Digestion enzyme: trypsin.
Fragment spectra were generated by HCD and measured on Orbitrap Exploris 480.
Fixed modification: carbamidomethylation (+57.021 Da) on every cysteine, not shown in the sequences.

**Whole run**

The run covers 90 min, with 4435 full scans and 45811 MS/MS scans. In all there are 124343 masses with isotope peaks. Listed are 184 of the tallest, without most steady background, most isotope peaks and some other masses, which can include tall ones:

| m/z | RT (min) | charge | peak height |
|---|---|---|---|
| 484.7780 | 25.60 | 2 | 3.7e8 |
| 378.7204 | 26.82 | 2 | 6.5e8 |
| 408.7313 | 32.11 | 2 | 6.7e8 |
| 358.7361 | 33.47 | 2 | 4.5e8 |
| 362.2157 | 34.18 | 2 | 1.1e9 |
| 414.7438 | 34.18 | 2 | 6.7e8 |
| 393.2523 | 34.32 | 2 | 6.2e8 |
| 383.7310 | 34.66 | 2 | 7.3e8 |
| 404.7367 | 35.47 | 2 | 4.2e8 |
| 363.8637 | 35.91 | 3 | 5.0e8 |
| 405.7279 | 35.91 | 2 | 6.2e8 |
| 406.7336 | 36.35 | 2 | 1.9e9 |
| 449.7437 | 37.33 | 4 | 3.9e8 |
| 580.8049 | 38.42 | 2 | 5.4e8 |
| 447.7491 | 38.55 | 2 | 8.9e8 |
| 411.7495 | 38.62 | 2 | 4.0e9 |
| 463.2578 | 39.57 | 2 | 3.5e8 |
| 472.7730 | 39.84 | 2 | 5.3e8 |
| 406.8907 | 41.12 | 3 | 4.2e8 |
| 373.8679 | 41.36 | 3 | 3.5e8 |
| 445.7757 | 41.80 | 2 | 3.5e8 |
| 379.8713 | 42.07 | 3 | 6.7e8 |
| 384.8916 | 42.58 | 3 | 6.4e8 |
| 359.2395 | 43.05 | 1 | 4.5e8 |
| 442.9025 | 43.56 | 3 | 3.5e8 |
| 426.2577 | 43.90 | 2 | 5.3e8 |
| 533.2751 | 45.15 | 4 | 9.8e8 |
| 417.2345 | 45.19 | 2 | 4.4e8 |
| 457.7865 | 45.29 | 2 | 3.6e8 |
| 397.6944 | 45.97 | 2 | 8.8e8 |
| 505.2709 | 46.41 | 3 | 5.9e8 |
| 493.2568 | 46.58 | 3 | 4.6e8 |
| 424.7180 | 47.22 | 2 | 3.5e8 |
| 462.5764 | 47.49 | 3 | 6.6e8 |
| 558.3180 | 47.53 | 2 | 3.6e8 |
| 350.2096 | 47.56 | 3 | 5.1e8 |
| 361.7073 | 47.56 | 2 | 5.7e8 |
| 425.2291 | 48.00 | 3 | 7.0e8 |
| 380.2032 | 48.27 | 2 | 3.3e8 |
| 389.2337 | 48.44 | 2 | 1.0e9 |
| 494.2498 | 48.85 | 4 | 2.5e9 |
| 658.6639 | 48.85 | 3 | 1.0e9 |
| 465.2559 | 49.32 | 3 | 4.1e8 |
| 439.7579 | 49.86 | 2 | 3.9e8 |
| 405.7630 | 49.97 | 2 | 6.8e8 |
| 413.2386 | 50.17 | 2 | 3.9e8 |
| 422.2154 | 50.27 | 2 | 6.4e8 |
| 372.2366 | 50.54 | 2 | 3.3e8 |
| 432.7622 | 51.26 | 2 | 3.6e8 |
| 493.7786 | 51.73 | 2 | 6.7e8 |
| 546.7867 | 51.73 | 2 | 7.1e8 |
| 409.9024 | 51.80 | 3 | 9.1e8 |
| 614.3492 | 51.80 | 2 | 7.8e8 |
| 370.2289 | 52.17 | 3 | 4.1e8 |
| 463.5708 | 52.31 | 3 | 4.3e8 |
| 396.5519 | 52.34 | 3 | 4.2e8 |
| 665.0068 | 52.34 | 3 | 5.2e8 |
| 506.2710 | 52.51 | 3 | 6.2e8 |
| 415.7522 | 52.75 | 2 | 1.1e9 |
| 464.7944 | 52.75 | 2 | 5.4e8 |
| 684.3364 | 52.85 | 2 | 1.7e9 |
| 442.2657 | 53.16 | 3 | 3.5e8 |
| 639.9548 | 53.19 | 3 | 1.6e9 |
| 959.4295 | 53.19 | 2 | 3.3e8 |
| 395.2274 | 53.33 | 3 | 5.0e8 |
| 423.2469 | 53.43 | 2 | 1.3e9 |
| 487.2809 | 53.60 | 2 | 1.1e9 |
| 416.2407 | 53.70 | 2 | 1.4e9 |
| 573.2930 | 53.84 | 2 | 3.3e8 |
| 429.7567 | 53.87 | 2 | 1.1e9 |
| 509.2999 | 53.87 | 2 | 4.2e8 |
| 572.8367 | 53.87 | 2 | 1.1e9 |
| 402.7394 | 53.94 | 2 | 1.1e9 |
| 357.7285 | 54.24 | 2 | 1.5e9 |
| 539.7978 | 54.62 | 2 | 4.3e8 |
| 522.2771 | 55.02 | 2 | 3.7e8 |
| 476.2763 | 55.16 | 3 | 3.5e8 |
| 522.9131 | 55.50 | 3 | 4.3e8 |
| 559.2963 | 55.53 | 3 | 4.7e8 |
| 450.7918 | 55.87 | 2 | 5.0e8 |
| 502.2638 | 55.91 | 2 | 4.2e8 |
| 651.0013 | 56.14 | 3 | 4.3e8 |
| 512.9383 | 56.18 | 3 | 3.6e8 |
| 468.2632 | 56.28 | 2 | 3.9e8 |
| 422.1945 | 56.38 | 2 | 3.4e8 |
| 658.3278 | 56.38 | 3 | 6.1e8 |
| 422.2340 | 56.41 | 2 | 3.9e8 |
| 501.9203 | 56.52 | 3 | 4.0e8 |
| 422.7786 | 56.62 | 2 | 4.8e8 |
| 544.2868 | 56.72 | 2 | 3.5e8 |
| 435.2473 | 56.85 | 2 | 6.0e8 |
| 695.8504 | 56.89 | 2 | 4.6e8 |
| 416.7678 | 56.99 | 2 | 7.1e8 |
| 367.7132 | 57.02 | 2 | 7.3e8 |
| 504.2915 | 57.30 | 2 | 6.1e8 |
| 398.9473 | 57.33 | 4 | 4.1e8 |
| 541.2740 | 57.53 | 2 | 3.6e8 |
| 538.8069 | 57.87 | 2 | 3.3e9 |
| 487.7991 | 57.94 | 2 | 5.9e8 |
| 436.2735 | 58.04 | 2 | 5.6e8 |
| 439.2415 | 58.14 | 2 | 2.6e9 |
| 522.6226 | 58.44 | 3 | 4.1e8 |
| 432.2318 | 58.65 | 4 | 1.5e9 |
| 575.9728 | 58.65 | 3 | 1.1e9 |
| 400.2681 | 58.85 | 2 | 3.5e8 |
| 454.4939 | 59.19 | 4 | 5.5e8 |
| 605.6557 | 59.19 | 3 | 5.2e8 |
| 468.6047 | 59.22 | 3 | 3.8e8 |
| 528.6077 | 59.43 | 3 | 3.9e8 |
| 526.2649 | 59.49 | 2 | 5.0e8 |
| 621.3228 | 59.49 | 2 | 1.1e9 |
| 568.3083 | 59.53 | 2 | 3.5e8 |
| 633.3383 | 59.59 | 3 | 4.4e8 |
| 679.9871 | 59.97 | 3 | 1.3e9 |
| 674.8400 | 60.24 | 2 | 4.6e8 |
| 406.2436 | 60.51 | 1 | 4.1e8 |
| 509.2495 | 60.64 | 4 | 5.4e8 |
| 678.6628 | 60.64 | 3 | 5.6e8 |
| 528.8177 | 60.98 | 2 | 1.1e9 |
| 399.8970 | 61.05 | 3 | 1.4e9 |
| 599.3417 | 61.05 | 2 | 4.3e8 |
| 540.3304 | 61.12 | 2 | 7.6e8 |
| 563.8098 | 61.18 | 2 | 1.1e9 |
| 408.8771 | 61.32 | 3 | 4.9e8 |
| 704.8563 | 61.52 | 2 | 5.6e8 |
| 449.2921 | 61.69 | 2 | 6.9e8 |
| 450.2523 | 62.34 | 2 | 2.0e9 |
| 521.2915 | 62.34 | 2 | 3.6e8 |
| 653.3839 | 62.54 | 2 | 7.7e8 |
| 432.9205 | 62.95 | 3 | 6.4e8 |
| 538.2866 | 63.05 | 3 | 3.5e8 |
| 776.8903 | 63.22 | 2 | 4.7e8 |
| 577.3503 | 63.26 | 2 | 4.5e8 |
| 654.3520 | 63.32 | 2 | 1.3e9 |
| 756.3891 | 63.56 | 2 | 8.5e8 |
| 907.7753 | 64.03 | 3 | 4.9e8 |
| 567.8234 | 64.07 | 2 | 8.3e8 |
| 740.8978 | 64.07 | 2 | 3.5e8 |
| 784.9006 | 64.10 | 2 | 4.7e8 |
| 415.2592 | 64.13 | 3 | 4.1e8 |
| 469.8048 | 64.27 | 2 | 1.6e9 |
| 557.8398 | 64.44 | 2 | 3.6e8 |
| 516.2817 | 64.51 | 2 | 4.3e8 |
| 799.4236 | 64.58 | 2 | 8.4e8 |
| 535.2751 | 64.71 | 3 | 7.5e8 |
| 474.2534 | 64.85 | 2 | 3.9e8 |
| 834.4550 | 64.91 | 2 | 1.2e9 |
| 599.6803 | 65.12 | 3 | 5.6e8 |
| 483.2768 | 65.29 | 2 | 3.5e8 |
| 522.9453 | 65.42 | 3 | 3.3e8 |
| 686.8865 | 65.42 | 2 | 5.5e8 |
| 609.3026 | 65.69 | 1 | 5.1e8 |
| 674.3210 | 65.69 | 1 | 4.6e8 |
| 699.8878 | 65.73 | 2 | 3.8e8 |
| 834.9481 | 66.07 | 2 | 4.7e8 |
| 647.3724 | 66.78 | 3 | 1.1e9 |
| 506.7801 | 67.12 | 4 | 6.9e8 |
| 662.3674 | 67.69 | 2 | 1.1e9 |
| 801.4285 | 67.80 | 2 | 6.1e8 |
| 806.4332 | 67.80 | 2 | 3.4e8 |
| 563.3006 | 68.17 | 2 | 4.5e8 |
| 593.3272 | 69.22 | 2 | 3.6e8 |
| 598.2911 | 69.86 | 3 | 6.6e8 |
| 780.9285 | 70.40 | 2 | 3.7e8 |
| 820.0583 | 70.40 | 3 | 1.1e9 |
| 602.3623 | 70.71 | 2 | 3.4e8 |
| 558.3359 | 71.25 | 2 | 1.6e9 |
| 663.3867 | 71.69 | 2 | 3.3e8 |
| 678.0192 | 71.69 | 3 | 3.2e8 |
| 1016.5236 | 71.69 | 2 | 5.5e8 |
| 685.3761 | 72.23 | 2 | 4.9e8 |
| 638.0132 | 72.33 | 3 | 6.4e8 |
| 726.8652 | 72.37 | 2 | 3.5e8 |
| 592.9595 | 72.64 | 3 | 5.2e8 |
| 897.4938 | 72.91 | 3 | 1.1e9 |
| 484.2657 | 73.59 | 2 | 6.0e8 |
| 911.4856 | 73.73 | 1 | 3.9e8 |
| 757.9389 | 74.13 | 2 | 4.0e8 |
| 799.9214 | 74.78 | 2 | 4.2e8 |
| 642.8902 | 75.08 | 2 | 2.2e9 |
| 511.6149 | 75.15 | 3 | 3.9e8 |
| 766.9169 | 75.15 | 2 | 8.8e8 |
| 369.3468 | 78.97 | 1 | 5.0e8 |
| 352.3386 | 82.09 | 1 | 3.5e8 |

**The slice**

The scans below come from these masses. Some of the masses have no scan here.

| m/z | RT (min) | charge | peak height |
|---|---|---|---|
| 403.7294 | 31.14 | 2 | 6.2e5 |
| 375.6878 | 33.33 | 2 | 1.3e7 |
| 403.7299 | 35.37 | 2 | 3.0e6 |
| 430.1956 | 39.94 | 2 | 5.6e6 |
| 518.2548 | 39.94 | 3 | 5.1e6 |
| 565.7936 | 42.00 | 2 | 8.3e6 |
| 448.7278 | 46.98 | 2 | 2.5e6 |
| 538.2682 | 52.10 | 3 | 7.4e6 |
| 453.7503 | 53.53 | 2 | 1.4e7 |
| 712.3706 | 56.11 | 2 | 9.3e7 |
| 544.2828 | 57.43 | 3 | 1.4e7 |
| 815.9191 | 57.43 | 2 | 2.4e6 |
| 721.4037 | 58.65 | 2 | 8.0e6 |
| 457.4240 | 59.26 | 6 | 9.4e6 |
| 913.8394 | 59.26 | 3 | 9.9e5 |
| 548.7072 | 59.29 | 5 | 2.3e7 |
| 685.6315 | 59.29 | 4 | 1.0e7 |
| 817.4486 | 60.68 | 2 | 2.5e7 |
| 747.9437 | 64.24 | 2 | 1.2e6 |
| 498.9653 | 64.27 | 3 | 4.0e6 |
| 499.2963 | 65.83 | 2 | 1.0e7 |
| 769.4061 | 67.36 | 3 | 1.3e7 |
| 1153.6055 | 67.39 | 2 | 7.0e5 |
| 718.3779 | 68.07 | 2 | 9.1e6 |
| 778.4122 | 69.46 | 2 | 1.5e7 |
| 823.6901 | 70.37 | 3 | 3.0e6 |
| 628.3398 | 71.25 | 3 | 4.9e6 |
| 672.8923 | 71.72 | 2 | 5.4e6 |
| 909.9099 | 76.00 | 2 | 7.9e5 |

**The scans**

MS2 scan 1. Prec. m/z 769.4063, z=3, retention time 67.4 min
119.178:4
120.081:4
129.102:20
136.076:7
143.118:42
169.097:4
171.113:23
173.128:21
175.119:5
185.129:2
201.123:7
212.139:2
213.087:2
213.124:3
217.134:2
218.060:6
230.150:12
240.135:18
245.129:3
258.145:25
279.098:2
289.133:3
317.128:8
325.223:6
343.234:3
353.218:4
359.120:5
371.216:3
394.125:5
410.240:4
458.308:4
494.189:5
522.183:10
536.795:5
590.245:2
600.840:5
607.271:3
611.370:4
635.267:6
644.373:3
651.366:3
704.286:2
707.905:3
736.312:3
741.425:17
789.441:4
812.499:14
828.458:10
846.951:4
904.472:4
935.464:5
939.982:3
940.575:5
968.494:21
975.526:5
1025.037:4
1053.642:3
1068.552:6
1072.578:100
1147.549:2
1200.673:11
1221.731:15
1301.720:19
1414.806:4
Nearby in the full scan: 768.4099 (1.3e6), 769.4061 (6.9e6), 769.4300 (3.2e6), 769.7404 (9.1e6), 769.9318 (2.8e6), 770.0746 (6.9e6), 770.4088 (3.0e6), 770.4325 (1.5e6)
Ranked matches:
1. GLSLGADDYITKPFSPGELVAR (very high)
Assigned peaks:
* 1072.578 = y10
* 143.118 = a2
* 258.145 = b3
* 171.113 = b2
* 173.128 = LS-CO internal
* 968.494 = y18++
* 1301.720 = y12
* 240.135 = b3-H2O
* 741.425 = y7
* 230.150 = a3
* 1200.673 = y11
* 828.458 = y8
* 136.076 = Y immonium
* 201.123 = LS internal
* 1068.552 = y20++
* 325.223 = ITK-H2O internal
* 600.840 = y11++
* 175.119 = y1
* 975.526 = y9
* 359.120 = GADD internal
* 394.125 = DDY internal
* 536.795 = y10++
* 1414.806 = y13
* 353.218 = b4-H2O
* 789.441 = y14++
* 120.081 = F immonium
* 1025.037 = y19++
* 458.308 = y4
* 904.472 = y16++
* 410.240 = b5-H2O
* 846.951 = y15++
* 939.982 = y17++
* 343.234 = ITK internal
* 644.373 = y6
* 371.216 = y7++
* 651.366 = y12++
* 245.129 = PF internal
* 707.905 = y13++
* 279.098 = DY internal
* 217.134 = PF-CO internal

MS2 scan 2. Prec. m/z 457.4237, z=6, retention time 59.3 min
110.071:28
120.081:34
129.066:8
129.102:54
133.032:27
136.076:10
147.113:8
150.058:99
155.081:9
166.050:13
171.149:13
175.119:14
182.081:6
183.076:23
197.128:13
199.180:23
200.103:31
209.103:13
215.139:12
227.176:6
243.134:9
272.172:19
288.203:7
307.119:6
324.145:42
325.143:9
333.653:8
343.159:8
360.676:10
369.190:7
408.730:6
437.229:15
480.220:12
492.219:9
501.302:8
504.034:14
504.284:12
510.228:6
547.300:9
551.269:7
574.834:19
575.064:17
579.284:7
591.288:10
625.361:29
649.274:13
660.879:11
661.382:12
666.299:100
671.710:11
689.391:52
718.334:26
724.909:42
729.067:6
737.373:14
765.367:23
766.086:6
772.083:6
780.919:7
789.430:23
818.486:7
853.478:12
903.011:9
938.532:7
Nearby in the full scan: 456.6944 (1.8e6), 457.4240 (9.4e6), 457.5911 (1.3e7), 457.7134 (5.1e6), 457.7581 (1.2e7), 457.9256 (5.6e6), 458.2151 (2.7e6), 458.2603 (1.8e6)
Ranked matches:
1. AQIIETAHAVKEAGATFLRGGAFKPR (very high)
Assigned peaks:
* 689.391 = y13++
* 724.909 = y14++
* 120.081 = F immonium
* 200.103 = b2
* 625.361 = y11++
* 110.071 = H immonium
* 789.430 = y15++
* 183.076 = b2-NH3
* 272.172 = y2
* 574.834 = y10++
* 175.119 = y1
* 853.478 = y16++
* 661.382 = y12++ iso1
* 671.710 = y19+++
* 660.879 = y12++
* 903.011 = y17++
* 501.302 = y9++
* 938.532 = y18++
* 780.919 = y15-NH3++
* 772.083 = y22+++
* 729.067 = y21+++

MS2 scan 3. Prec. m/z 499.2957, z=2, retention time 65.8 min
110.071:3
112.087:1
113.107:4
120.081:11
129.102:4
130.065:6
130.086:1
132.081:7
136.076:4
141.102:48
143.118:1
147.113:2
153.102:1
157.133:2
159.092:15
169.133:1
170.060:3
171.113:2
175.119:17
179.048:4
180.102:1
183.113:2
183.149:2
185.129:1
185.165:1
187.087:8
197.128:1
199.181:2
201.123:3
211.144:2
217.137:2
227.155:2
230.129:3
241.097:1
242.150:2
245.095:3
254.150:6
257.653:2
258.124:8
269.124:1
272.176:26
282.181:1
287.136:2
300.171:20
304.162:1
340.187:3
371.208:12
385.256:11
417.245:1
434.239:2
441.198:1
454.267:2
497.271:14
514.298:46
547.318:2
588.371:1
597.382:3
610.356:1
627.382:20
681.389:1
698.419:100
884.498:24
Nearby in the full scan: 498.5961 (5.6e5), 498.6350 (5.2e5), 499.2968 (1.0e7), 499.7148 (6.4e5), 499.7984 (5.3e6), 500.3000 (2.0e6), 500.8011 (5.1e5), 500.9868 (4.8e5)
Ranked matches:
1. IWALPLER (very high)
Assigned peaks:
* 698.419 = y6
* 514.298 = y4
* 272.176 = a2
* 884.498 = y7
* 627.382 = y5
* 300.171 = b2
* 175.119 = y1
* 159.092 = W immonium
* 497.271 = y4-NH3
* 371.208 = b3
* 258.124 = WA internal
* 230.129 = WA-CO internal
* 340.187 = PLE internal
* 183.149 = LP-CO internal
* 434.239 = y7-NH3++
* 287.136 = y2-NH3
* 257.653 = y4++
* 211.144 = LP internal
* 157.133 = AL-CO internal
* 681.389 = y6-NH3
* 185.129 = AL internal
* 112.087 = R-NH3 immonium
* 417.245 = y3
* 282.181 = ALP internal
* 304.162 = y2
* 610.356 = y5-NH3

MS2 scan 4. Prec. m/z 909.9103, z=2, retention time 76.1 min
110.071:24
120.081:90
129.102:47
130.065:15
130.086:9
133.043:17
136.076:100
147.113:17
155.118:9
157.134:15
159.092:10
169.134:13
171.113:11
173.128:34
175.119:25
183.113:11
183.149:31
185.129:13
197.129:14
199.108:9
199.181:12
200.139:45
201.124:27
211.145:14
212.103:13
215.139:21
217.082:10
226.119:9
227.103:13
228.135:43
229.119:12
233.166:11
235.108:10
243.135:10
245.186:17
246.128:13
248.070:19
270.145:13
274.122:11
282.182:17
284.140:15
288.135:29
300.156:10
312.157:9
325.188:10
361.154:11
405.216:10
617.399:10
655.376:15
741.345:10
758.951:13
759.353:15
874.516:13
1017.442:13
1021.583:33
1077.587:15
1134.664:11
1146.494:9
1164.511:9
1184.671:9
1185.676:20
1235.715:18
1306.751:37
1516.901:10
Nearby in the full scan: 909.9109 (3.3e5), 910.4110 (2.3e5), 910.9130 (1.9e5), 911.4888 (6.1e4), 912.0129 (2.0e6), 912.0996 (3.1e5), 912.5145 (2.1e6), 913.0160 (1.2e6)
Ranked matches:
1. SLTDENVEEFYSCLL (high)
Assigned peaks:
* 136.076 = Y immonium
* 120.081 = F immonium
* 173.128 = a2
* 201.124 = b2
* 133.043 = C(cam) immonium
* 245.186 = y2
* 759.353 = b7
* 1017.442 = b9
* 183.113 = b2-H2O
* 361.154 = SCL internal
* 405.216 = y3
* 741.345 = b7-H2O
* 1164.511 = b10
* 1146.494 = b10-H2O

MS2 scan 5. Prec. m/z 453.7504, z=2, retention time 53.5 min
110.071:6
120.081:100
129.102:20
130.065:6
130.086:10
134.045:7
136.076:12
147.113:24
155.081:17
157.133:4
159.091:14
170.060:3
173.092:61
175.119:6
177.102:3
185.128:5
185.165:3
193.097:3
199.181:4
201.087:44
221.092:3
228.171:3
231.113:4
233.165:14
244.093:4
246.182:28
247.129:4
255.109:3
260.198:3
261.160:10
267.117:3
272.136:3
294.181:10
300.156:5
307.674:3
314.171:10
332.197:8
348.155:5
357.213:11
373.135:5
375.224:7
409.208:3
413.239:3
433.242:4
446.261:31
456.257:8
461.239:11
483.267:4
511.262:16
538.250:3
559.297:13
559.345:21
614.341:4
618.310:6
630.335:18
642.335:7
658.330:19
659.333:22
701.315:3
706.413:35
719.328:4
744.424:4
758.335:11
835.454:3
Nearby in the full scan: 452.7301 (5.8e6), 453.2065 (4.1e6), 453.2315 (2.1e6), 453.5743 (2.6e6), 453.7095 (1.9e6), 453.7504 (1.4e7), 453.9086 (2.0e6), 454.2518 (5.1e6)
Ranked matches:
1. AEFLAEVK (very high)
Assigned peaks:
* 120.081 = F immonium
* 173.092 = a2
* 201.087 = b2
* 706.413 = y6
* 446.261 = y4
* 246.182 = y2
* 147.113 = y1
* 559.345 = y5
* 129.102 = y1-H2O
* 233.165 = FL-CO internal
* 461.239 = b4
* 357.213 = y3-H2O
* 314.171 = LAE internal
* 130.086 = y1-NH3
* 261.160 = FL internal
* 332.197 = FLA internal
* 375.224 = y3
* 185.128 = LA internal
* 300.156 = AEV internal
* 348.155 = b3
* 157.133 = LA-CO internal
* 433.242 = a4
* 413.239 = LAEV internal
* 228.171 = y2-H2O
* 835.454 = y7

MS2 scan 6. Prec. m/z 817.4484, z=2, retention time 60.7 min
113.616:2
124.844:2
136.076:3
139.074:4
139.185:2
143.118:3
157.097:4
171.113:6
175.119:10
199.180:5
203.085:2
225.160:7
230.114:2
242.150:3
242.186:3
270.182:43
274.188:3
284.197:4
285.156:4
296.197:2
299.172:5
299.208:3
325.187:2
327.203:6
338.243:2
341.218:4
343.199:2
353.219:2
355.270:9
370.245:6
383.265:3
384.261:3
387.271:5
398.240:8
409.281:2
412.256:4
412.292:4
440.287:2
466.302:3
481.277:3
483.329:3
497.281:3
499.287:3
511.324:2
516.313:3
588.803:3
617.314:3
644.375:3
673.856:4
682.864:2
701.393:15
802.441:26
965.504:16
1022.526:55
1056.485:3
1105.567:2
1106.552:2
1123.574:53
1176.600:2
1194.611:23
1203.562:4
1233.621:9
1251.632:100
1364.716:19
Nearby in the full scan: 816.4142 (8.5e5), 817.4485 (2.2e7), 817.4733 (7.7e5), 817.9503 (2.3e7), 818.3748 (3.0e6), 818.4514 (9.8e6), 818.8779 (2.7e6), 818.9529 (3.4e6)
Ranked matches:
1. VGIIGATGYTGQELVR (very high)
Assigned peaks:
* 1251.632 = y12
* 1022.526 = y9
* 1123.574 = y10
* 270.182 = b3
* 802.441 = y7
* 1194.611 = y11
* 1364.716 = y13
* 965.504 = y8
* 701.393 = y6
* 175.119 = y1
* 1233.621 = y12-H2O
* 355.270 = a4
* 370.245 = y3-NH3
* 171.113 = GI internal
* 387.271 = y3
* 284.197 = GII internal
* 412.292 = a5
* 341.218 = GIIG internal
* 673.856 = y13-H2O++
* 157.097 = b2
* 483.329 = a6
* 274.188 = y2
* 516.313 = y4
* 242.150 = IGA internal
* 143.118 = GI-CO internal
* 383.265 = b4
* 617.314 = y12-H2O++
* 242.186 = a3
* 588.803 = y11-H2O++
* 644.375 = y5
* 136.076 = Y immonium
* 499.287 = y4-NH3
* 1105.567 = y10-H2O
* 1176.600 = y11-H2O
* 1106.552 = y10-NH3
* 343.199 = IGAT internal
* 230.114 = GAT internal
* 511.324 = b6
* 440.287 = b5
* 682.864 = y13++

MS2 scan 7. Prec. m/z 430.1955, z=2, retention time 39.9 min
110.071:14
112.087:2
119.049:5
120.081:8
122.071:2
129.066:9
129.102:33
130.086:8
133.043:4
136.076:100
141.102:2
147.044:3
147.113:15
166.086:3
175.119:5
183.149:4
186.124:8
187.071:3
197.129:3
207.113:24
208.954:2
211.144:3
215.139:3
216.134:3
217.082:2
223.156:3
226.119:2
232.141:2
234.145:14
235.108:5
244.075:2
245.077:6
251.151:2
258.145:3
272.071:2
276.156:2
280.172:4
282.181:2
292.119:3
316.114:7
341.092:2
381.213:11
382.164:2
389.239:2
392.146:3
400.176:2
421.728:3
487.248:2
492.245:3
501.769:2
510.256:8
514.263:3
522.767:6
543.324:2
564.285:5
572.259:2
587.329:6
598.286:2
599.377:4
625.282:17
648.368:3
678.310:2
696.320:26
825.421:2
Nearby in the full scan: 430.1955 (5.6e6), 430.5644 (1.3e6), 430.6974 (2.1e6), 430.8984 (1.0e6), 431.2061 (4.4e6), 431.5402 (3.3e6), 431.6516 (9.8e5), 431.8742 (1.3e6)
Ranked matches:
1. YADEFSK (very high)
Assigned peaks:
* 136.076 = Y immonium
* 129.102 = y1-H2O
* 696.320 = y6
* 207.113 = a2
* 625.282 = y5
* 147.113 = y1
* 234.145 = y2
* 381.213 = y3
* 120.081 = F immonium
* 510.256 = y4
* 130.086 = y1-NH3
* 316.114 = ADE internal
* 245.077 = DE internal
* 235.108 = b2
* 492.245 = y4-H2O
* 187.071 = AD internal
* 216.134 = y2-H2O
* 392.146 = DEF internal
* 678.310 = y6-H2O
* 217.082 = DE-CO internal

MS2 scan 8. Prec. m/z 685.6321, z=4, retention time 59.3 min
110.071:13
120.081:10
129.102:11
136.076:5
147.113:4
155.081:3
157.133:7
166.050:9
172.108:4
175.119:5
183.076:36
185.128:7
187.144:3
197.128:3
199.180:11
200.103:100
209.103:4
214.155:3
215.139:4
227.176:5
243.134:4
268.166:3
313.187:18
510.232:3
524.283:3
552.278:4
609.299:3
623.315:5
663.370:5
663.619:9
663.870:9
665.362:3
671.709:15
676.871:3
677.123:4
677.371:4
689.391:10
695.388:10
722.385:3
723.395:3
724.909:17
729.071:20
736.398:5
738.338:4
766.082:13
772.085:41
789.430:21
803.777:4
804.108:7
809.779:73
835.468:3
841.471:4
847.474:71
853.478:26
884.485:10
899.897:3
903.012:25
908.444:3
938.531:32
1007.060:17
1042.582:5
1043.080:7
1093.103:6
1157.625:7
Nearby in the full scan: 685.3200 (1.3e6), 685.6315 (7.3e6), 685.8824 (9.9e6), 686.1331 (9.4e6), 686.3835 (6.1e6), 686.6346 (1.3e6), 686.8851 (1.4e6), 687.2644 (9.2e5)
Same neutral mass as scan 2, in a different charge state and at about the same time. The peaks in common include scan 2's y14++, y15++, y16++, y17++, y18++, y19+++, y21+++ and y22+++.
Ranked matches:
1. AQIIETAHAVKEAGATFLRGGAFKPR (very high)
Assigned peaks:
* 200.103 = b2
* 809.779 = y23+++
* 847.474 = y24+++
* 772.085 = y22+++
* 183.076 = b2-NH3
* 938.531 = y18++
* 853.478 = y16++
* 903.012 = y17++
* 789.430 = y15++
* 729.071 = y21+++
* 313.187 = b3
* 1007.060 = y19++
* 724.909 = y14++
* 671.709 = y19+++
* 110.071 = H immonium
* 199.180 = II-CO internal
* 120.081 = F immonium
* 689.391 = y13++
* 695.388 = y20+++
* 1043.080 = y20++ iso1
* 1157.625 = y22++
* 1093.103 = y21++
* 227.176 = II internal
* 175.119 = y1
* 1042.582 = y20++
* 172.108 = a2
* 209.103 = AH internal
* 215.139 = IE-CO internal
* 243.134 = IE internal

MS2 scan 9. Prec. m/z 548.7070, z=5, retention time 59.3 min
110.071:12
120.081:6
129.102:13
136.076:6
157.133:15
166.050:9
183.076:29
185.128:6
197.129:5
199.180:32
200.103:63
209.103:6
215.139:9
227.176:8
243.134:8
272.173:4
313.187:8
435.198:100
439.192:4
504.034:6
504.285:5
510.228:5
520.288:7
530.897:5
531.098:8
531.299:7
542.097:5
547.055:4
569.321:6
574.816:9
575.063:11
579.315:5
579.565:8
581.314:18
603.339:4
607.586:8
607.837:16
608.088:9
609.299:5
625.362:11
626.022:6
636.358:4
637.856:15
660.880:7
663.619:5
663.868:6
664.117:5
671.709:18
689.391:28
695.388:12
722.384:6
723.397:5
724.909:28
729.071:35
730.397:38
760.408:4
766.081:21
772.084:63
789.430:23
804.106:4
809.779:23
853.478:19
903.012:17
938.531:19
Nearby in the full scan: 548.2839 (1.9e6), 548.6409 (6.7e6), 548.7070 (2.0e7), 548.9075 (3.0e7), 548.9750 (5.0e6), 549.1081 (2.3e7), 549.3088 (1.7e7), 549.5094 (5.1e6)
Same neutral mass as scan 2, in a different charge state and at about the same time. Recurring here: that scan's y14++, y15++, y16++, y17++, y18++, y19+++, y21+++ and y22+++.
Ranked matches:
1. AQIIETAHAVKEAGATFLRGGAFKPR (very high)
Assigned peaks:
* 772.084 = y22+++
* 200.103 = b2
* 729.071 = y21+++
* 199.180 = II-CO internal
* 183.076 = b2-NH3
* 724.909 = y14++
* 689.391 = y13++
* 809.779 = y23+++
* 789.430 = y15++
* 938.531 = y18++
* 853.478 = y16++
* 671.709 = y19+++
* 903.012 = y17++
* 110.071 = H immonium
* 695.388 = y20+++
* 625.362 = y11++
* 215.139 = IE-CO internal
* 227.176 = II internal
* 243.134 = IE internal
* 313.187 = b3
* 660.880 = y12++
* 569.321 = y16+++
* 626.022 = y18+++
* 209.103 = AH internal
* 120.081 = F immonium
* 272.173 = y2
* 439.192 = ETAH internal

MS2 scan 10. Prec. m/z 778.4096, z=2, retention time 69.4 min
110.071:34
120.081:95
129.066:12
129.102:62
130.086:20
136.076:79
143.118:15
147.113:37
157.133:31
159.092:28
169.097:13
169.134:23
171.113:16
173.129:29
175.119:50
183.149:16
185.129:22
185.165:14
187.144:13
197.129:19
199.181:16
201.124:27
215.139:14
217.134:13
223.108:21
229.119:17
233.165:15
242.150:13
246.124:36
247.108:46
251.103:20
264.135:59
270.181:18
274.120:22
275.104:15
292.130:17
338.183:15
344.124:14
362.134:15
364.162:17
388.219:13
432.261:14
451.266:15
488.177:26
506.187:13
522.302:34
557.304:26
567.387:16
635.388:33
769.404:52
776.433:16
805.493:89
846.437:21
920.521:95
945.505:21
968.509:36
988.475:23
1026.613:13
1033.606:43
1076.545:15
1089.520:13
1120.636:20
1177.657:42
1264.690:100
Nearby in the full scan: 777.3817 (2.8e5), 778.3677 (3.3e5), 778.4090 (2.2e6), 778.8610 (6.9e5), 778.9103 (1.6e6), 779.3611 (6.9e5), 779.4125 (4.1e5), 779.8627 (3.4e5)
Ranked matches:
1. QYSGSIDGLIALYR (very high)
Assigned peaks:
* 1264.690 = y12
* 920.521 = y8
* 805.493 = y7
* 136.076 = Y immonium
* 264.135 = a2
* 769.404 = p-H2O++
* 175.119 = y1
* 1033.606 = y9
* 1177.657 = y11
* 522.302 = y4
* 635.388 = y5
* 157.133 = IA-CO internal
* 173.129 = SI-CO internal
* 201.124 = SI internal
* 185.129 = IA internal
* 274.120 = b2-H2O
* 223.108 = YS-CO internal
* 1120.636 = y10
* 251.103 = YS internal
* 292.130 = b2
* 229.119 = ID internal
* 171.113 = GL internal
* 451.266 = y3
* 143.118 = GL-CO internal
* 362.134 = b3-NH3
* 338.183 = y2
* 275.104 = b2-NH3
* 506.187 = b5-NH3
Probably mixed in: FGM(+15.99)EMVDVAEWVK (2+, m/z 778.86): y1 147.113, y3 432.261, y7 846.437, y8 945.505, y9 1076.545

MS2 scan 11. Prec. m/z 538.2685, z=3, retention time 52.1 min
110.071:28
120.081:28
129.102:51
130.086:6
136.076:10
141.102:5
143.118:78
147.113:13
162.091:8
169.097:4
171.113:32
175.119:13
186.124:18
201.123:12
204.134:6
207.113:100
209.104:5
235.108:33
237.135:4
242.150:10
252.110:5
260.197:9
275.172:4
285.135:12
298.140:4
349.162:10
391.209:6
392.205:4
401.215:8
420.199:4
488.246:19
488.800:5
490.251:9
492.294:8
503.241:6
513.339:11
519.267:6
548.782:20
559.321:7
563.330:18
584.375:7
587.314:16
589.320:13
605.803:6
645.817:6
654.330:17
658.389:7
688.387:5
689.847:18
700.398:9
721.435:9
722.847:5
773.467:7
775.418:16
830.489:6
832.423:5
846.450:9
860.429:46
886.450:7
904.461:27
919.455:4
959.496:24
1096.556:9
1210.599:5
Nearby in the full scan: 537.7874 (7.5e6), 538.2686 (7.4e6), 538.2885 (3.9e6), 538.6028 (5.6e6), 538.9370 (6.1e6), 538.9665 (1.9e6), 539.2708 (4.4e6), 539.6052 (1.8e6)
Ranked matches:
1. SFAPNHVCIVSPER (very high)
Assigned peaks:
* 207.113 = a2
* 860.429 = y7
* 235.108 = b2
* 110.071 = H immonium
* 120.081 = F immonium
* 959.496 = y8
* 548.782 = y9++
* 488.246 = y4
* 689.847 = y12++
* 654.330 = y11++
* 587.314 = y5
* 175.119 = y1
* 349.162 = PNH internal
* 700.398 = y6
* 1096.556 = y9
* 401.215 = y3
* 645.817 = y11-NH3++
* 605.803 = y10++
* 1210.599 = y10
* 141.102 = AP-CO internal
* 252.110 = NH internal
* 420.199 = APNH internal
* 237.135 = HV internal
* 169.097 = AP internal

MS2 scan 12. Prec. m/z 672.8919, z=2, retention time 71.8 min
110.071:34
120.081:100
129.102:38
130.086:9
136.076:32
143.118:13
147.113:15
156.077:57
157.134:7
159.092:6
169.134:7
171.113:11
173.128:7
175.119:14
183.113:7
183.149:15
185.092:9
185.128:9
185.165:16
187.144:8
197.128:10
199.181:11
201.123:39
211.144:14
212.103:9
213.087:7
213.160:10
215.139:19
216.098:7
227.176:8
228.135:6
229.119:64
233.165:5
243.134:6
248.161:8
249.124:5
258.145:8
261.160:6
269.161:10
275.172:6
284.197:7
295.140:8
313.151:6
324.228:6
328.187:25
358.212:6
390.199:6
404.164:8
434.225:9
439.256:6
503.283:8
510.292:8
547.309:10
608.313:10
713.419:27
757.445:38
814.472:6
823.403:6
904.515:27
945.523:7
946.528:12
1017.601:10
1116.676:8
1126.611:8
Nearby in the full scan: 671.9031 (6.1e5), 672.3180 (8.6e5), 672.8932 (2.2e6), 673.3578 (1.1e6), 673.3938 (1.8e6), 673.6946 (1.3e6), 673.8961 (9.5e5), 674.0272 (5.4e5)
Ranked matches:
1. IDVIFPLIADTK (high)
2. VEVIFPIIADTK (very low)
Another sequence also explains some of the peaks.
Assigned peaks (best match):
* 120.081 = F immonium
* 229.119 = b2
* 201.123 = a2
* 757.445 = y7
* 129.102 = y1-H2O
* 904.515 = y8
* 328.187 = b3
* 147.113 = y1
* 547.309 = y5
* 1017.601 = y9
* 130.086 = y1-NH3
* 434.225 = y4
* 510.292 = PLIAD internal
* 1116.676 = y10
* 248.161 = y2
* 324.228 = PLI internal
* 358.212 = IFP internal

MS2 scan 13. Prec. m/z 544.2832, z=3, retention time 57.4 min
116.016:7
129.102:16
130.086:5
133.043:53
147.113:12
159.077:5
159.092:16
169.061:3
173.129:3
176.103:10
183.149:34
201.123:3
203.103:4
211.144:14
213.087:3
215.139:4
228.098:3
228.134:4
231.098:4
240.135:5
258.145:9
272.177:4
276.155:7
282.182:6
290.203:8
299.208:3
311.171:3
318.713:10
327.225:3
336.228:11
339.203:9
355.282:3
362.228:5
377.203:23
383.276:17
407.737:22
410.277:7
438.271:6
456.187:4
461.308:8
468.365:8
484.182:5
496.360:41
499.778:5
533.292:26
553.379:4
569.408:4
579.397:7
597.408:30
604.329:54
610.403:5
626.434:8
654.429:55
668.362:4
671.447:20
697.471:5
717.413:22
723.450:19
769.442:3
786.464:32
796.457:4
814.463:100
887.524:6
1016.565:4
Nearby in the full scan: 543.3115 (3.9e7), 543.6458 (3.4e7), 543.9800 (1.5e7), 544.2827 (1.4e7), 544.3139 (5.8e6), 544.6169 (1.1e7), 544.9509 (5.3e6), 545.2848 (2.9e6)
Ranked matches:
1. EGEWIETDPLSVKK (high)
Assigned peaks:
* 654.429 = y6-NH3
* 786.464 = y7
* 671.447 = y6
* 159.092 = W immonium
* 129.102 = y1-H2O
* 147.113 = y1
* 336.228 = y6++
* 461.308 = y4
* 887.524 = y8
* 484.182 = b4-H2O
* 159.077 = a2
* 499.778 = y9-H2O++
* 130.086 = y1-NH3
* 1016.565 = y9
* 327.225 = y6-H2O++
* 769.442 = y7-NH3
* 169.061 = b2-H2O
Probably mixed in: RILITGCPLAGVTEK (3+, m/z 543.31): y2 276.155, y3 377.203, b3 383.276, b4 496.360, y5 533.292, b5 597.408, y6 604.329, y7 717.413, b7 814.463

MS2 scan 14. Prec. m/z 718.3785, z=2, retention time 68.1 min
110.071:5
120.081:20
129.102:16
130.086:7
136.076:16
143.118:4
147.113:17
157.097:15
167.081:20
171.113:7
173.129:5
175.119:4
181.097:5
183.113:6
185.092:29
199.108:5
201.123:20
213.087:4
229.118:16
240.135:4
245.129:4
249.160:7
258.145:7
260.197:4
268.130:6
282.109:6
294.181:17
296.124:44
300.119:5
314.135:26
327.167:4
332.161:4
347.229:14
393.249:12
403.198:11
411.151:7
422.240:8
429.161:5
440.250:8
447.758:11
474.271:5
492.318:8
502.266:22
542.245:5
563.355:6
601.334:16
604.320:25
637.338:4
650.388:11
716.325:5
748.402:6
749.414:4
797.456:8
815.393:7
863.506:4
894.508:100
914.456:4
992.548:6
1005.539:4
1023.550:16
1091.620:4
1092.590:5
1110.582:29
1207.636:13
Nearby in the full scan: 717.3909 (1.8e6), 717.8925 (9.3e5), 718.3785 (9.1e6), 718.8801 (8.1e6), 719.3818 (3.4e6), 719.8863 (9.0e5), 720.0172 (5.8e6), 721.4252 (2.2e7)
Ranked matches:
1. IDPSEPFSAVVFK (very high)
Assigned peaks:
* 894.508 = y8
* 296.124 = PSE-H2O internal
* 185.092 = PS internal
* 1110.582 = y10
* 314.135 = PSE internal
* 604.320 = y11++
* 502.266 = PFSAV internal
* 167.081 = PS-H2O internal
* 201.123 = a2
* 120.081 = F immonium
* 147.113 = y1
* 294.181 = y2
* 1023.550 = y9
* 601.334 = PFSAVV internal
* 229.118 = b2
* 129.102 = y1-H2O
* 157.097 = PS-CO internal
* 1207.636 = y11
* 393.249 = y3
* 650.388 = y6
* 403.198 = PFSA internal
* 447.758 = y8++
* 797.456 = y7
* 492.318 = y4
* 258.145 = SAV internal
* 171.113 = AV internal
* 130.086 = y1-NH3
* 282.109 = DPS-H2O internal
* 563.355 = y5
* 300.119 = DPS internal
* 429.161 = DPSE internal
* 542.245 = b5
* 213.087 = DP internal
* 245.129 = PF internal
* 332.161 = PFS internal
* 1005.539 = y9-H2O
* 143.118 = AV-CO internal
* 240.135 = SAV-H2O internal

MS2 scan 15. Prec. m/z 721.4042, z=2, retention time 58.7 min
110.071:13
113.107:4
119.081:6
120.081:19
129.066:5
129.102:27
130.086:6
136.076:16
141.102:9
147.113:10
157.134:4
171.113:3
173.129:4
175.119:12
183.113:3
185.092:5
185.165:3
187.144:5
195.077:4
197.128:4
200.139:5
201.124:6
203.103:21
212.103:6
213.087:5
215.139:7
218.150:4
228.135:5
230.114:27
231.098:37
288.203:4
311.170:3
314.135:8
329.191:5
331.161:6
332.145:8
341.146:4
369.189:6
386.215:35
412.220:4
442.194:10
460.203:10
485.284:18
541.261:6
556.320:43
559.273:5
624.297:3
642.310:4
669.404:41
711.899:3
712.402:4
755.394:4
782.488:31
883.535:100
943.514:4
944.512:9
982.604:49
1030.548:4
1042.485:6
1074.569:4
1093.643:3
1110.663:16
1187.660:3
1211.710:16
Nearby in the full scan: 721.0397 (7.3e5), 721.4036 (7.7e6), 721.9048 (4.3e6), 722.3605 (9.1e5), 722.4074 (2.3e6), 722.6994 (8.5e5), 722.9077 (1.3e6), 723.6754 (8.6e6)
Ranked matches:
1. TETQVTLIAVGPGR (very high)
Assigned peaks:
* 883.535 = y9
* 982.604 = y10
* 556.320 = y6
* 669.404 = y7
* 231.098 = b2
* 386.215 = y4
* 782.488 = y8
* 230.114 = TQ internal
* 203.103 = a2
* 485.284 = y5
* 1110.663 = y11
* 1211.710 = y12
* 175.119 = y1
* 442.194 = b4-H2O
* 460.203 = b4
* 314.135 = b3-H2O
* 332.145 = b3
* 215.139 = TL internal
* 212.103 = GPG internal
* 201.124 = VT internal
* 369.189 = y4-NH3
* 541.261 = b5-H2O
* 329.191 = y3
* 187.144 = TL-CO internal
* 213.087 = b2-H2O
* 200.139 = QV-CO internal
* 559.273 = b5
* 228.135 = QV internal
* 755.394 = b7-H2O
* 173.129 = VT-CO internal
* 642.310 = b6-H2O
* 712.402 = p-H2O++
* 197.128 = TL-H2O internal
* 183.113 = VT-H2O internal
* 1093.643 = y11-NH3
* 171.113 = AV internal
* 311.170 = VGPG internal

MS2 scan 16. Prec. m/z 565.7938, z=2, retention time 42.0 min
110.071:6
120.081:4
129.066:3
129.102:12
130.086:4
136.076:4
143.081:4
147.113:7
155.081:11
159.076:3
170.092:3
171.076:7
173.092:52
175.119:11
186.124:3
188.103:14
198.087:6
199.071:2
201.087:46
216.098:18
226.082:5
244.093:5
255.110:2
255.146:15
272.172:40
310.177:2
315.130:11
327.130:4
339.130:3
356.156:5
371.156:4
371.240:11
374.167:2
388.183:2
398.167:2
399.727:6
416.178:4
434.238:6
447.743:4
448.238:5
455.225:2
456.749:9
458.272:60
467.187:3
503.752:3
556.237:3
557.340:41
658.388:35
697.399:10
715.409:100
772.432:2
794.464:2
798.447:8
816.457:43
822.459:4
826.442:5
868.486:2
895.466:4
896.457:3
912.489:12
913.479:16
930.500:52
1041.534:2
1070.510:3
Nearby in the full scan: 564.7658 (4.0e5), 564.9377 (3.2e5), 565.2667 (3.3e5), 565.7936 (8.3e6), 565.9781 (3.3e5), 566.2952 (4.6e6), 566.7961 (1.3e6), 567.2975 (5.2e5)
Ranked matches:
1. AENTGTVSVPR (very high)
Assigned peaks:
* 715.409 = y7
* 458.272 = y4
* 173.092 = a2
* 930.500 = y9
* 201.087 = b2
* 816.457 = y8
* 557.340 = y5
* 272.172 = y2
* 658.388 = y6
* 216.098 = NT internal
* 913.479 = y9-NH3
* 255.146 = y2-NH3
* 188.103 = NT-CO internal
* 912.489 = y9-H2O
* 315.130 = b3
* 175.119 = y1
* 371.240 = y3
* 697.399 = y7-H2O
* 456.749 = y9-H2O++
* 798.447 = y8-H2O
* 399.727 = y8-H2O++
* 198.087 = NT-H2O internal
* 226.082 = EN-H2O internal
* 244.093 = EN internal
* 416.178 = b4
* 556.237 = b6-H2O
* 159.076 = TG internal
* 398.167 = b4-H2O
* 374.167 = NTGT internal
* 1041.534 = y10-H2O
* 388.183 = a4

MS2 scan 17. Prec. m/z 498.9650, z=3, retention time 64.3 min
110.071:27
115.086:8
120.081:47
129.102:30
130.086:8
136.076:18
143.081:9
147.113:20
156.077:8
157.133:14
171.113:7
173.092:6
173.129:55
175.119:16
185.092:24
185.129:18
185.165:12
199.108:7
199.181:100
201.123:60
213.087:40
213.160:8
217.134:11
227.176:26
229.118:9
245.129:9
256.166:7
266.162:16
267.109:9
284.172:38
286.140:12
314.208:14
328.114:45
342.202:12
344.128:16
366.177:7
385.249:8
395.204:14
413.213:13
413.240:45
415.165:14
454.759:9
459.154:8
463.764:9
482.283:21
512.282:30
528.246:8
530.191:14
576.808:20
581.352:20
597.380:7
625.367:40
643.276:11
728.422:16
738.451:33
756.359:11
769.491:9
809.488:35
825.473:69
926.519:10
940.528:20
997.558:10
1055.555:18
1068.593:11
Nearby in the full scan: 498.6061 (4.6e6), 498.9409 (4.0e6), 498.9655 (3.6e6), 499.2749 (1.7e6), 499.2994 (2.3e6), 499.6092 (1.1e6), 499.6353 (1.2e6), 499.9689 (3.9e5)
Ranked matches:
1. SLIIAATPFVHVAR (very high)
Assigned peaks:
* 825.473 = y7
* 201.123 = b2
* 173.129 = a2
* 120.081 = F immonium
* 413.240 = y7++
* 625.367 = b12++
* 110.071 = H immonium
* 482.283 = y4
* 581.352 = y5
* 175.119 = y1
* 728.422 = y6
* 314.208 = b3
* 1068.593 = y10
* 926.519 = y8
* 997.558 = y9
* 463.764 = y8++
* 454.759 = y8-H2O++
* 256.166 = IAA internal

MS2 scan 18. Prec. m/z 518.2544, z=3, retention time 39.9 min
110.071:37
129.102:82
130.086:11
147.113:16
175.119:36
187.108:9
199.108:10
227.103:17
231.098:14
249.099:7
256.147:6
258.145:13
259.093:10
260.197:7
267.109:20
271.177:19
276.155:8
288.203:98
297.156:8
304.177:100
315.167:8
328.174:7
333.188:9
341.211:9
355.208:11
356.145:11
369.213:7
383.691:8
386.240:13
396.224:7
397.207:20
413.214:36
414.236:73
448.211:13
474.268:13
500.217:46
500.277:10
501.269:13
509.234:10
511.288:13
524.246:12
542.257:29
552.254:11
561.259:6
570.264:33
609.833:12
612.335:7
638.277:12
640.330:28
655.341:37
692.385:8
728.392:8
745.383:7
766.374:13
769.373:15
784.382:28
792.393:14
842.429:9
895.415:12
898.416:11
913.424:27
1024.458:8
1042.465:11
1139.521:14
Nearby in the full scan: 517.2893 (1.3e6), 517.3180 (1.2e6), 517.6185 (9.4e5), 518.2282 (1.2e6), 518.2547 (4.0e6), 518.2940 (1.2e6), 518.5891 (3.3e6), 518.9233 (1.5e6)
Ranked matches:
1. KADVPEEELEHEK (very high)
Assigned peaks:
* 129.102 = y1-H2O
* 414.236 = b4
* 110.071 = H immonium
* 655.341 = y5
* 413.214 = y3
* 570.264 = y9++
* 542.257 = y4
* 640.330 = b6
* 784.382 = y6
* 913.424 = y7
* 267.109 = EH internal
* 397.207 = b4-NH3
* 227.103 = PE internal
* 147.113 = y1
* 769.373 = b7
* 231.098 = EE-CO internal
* 1139.521 = y9
* 386.240 = a4
* 766.374 = y6-H2O
* 511.288 = b5
* 258.145 = y2-H2O
* 448.211 = y7-H2O++
* 524.246 = y4-H2O
* 895.415 = y7-H2O
* 898.416 = b8
* 356.145 = PEE internal
* 1042.465 = y8
* 130.086 = y1-NH3
* 509.234 = ELEH internal
* 259.093 = EE internal
* 199.108 = b4-NH3++
* 383.691 = y6-H2O++
* 276.155 = y2
* 297.156 = b3-H2O
* 1024.458 = y8-H2O
* 315.167 = b3
* 396.224 = b4-H2O
* 249.099 = EH-H2O internal
* 328.174 = y5++
* 612.335 = a6
* 256.147 = b5++
* 561.259 = y9-H2O++

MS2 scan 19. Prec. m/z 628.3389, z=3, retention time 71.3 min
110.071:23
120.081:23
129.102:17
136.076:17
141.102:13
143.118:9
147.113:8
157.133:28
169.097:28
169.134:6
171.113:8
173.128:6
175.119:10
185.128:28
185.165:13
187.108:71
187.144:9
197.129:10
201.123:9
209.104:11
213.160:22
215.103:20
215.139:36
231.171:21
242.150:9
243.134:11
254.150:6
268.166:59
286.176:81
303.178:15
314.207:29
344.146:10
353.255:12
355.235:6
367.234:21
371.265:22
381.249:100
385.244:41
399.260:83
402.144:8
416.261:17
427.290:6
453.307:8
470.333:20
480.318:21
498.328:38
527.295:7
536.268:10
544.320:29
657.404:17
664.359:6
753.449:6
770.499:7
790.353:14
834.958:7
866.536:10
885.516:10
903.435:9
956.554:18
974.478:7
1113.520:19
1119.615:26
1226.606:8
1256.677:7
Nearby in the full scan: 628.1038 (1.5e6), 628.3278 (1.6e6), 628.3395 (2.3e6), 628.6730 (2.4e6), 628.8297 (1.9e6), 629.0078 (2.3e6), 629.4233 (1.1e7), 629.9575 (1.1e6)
Ranked matches:
1. DVELVAHYADILQIGAR (very high)
Assigned peaks:
* 187.108 = a2
* 544.320 = y5
* 1119.615 = y10
* 110.071 = H immonium
* 215.103 = b2
* 1113.520 = b10
* 956.554 = y9
* 657.404 = y6
* 136.076 = Y immonium
* 416.261 = y4
* 303.178 = y3
* 344.146 = b3
* 885.516 = y8
* 175.119 = y1
* 242.150 = IGA internal
* 1226.606 = b11
* 834.958 = y15++
* 1256.677 = y11
* 527.295 = y5-NH3
* 664.359 = y12++
* 355.235 = ILQ internal

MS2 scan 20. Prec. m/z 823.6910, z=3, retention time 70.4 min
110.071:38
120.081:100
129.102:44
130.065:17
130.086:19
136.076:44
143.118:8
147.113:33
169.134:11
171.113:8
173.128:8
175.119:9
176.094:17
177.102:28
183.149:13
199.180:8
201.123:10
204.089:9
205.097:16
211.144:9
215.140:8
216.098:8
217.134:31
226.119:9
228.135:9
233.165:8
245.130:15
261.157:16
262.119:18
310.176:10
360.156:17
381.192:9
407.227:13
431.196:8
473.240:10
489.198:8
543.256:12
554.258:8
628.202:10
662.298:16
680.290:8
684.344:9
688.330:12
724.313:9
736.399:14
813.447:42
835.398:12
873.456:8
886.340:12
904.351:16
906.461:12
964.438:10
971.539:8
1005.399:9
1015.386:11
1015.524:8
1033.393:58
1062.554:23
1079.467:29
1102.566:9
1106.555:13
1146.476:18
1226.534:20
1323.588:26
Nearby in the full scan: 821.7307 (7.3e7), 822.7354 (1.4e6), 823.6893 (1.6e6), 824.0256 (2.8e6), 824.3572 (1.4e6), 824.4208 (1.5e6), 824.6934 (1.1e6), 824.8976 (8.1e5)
Ranked matches:
1. EYLHMDDEIPFDEFSQYYK (very high)
Assigned peaks:
* 120.081 = F immonium
* 1033.393 = b8
* 129.102 = y1-H2O
* 136.076 = Y immonium
* 110.071 = H immonium
* 147.113 = y1
* 217.134 = PF-CO internal
* 1079.467 = y8
* 1323.588 = y10
* 1226.534 = y9
* 130.086 = y1-NH3
* 1146.476 = b9
* 360.156 = PFD internal
* 904.351 = b7
* 662.298 = y10++
* 245.130 = PF internal
* 183.149 = IP-CO internal
* 543.256 = b4
* 835.398 = y6
* 688.330 = y5
* 886.340 = b7-H2O
* 1015.386 = b8-H2O
* 964.438 = y7
* 473.240 = y3
* 310.176 = y2
* 211.144 = IP internal
* 1005.399 = a8
* 489.198 = PFDE internal
* 216.098 = SQ internal

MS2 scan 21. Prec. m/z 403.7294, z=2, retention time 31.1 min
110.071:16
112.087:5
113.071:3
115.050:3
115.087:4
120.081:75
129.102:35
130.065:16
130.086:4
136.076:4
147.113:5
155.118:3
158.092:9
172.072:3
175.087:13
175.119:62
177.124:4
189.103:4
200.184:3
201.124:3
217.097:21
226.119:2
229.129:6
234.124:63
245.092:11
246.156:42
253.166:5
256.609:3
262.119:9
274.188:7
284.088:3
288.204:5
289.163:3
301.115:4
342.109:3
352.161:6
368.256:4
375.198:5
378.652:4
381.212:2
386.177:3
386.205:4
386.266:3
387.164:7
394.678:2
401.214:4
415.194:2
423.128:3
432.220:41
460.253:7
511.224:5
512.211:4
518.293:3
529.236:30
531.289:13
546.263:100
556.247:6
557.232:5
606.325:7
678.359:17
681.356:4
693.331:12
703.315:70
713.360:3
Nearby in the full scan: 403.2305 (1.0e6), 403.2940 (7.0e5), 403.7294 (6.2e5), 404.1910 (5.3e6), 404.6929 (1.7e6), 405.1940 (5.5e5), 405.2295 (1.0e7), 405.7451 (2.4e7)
Ranked matches:
1. KFADAVR (very high)
Assigned peaks:
* 120.081 = F immonium
* 175.119 = y1
* 678.359 = y6
* 531.289 = y5
* 158.092 = y1-NH3
* 274.188 = y2
* 460.253 = y4
* 112.087 = R-NH3 immonium

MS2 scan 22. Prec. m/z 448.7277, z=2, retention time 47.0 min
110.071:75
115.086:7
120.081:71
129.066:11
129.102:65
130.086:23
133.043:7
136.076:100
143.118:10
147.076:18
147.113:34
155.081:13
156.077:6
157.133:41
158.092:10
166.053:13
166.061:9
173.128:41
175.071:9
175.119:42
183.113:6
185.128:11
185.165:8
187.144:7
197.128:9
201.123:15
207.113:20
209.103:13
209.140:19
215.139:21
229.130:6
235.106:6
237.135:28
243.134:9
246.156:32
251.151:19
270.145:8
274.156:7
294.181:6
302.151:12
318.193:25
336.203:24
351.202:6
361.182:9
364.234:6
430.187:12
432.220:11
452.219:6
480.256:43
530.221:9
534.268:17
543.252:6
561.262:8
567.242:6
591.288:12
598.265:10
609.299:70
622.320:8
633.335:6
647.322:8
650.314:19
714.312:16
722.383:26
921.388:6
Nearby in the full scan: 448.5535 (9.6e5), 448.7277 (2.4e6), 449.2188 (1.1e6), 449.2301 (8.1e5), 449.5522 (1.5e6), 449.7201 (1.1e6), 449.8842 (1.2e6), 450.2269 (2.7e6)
Ranked matches:
1. SSIESFAR (very high)
Assigned peaks:
* 120.081 = F immonium
* 609.299 = y5
* 480.256 = y4
* 175.119 = y1
* 246.156 = y2
* 722.383 = y6
* 147.076 = a2
* 591.288 = y5-H2O
* 158.092 = y1-NH3
* 175.071 = b2
* 270.145 = b3-H2O
* 229.130 = y2-NH3

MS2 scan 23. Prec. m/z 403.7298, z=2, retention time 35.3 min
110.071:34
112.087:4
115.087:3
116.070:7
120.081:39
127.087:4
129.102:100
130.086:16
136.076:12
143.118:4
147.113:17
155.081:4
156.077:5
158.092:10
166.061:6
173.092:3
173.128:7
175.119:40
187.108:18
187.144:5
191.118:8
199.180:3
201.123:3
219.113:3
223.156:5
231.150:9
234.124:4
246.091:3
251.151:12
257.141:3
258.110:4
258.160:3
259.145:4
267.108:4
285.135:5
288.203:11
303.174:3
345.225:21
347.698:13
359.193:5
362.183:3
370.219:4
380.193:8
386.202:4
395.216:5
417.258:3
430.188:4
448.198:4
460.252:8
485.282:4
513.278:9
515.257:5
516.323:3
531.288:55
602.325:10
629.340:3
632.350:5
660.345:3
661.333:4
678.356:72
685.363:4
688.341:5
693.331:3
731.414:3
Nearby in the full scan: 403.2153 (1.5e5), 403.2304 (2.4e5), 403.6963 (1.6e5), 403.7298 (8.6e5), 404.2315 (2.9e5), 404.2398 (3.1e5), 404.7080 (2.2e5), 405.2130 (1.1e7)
Same precursor as scan 21, but 4 min later. Recurring here: scan 21's y1, y4, y5 and y6.
Ranked matches:
1. KFADAVR (very high)
Assigned peaks:
* 678.356 = y6
* 531.288 = y5
* 175.119 = y1
* 120.081 = F immonium
* 345.225 = y3
* 158.092 = y1-NH3
* 513.278 = y5-H2O
* 191.118 = FA-CO internal
* 460.252 = y4
* 515.257 = b5-H2O
* 395.216 = p-NH3++
* 112.087 = R-NH3 immonium
* 259.145 = b2-NH3
* 258.110 = ADA internal
* 661.333 = y6-NH3
* 219.113 = FA internal
* 660.345 = y6-H2O
* 258.160 = b2-H2O
* 257.141 = y5-H2O++

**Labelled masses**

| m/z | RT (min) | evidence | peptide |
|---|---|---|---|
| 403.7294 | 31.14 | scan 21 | KFADAVR |
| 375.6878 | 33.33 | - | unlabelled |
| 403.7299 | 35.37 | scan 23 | KFADAVR |
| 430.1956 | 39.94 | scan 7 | YADEFSK |
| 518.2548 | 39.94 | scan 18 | KADVPEEELEHEK |
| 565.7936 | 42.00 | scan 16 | AENTGTVSVPR |
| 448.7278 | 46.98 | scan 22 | SSIESFAR |
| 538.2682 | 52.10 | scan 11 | SFAPNHVCIVSPER |
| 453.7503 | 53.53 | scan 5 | AEFLAEVK |
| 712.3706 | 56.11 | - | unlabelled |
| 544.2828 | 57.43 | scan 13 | EGEWIETDPLSVKK |
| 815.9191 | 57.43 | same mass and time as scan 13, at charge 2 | EGEWIETDPLSVKK |
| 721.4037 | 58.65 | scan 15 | TETQVTLIAVGPGR |
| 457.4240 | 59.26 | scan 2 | AQIIETAHAVKEAGATFLRGGAFKPR |
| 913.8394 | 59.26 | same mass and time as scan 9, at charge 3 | AQIIETAHAVKEAGATFLRGGAFKPR |
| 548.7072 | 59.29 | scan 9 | AQIIETAHAVKEAGATFLRGGAFKPR |
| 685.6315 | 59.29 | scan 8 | AQIIETAHAVKEAGATFLRGGAFKPR |
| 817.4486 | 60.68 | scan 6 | VGIIGATGYTGQELVR |
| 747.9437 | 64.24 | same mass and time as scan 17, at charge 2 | SLIIAATPFVHVAR |
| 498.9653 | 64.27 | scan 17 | SLIIAATPFVHVAR |
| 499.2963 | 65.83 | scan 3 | IWALPLER |
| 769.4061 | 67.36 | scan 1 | GLSLGADDYITKPFSPGELVAR |
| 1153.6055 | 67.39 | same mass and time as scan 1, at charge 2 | GLSLGADDYITKPFSPGELVAR |
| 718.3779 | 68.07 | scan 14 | IDPSEPFSAVVFK |
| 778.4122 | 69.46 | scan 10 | QYSGSIDGLIALYR |
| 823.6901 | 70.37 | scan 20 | EYLHMDDEIPFDEFSQYYK |
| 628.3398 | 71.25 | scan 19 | DVELVAHYADILQIGAR |
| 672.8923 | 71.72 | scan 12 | IDVIFPLIADTK |
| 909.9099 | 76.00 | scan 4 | SLTDENVEEFYSCLL |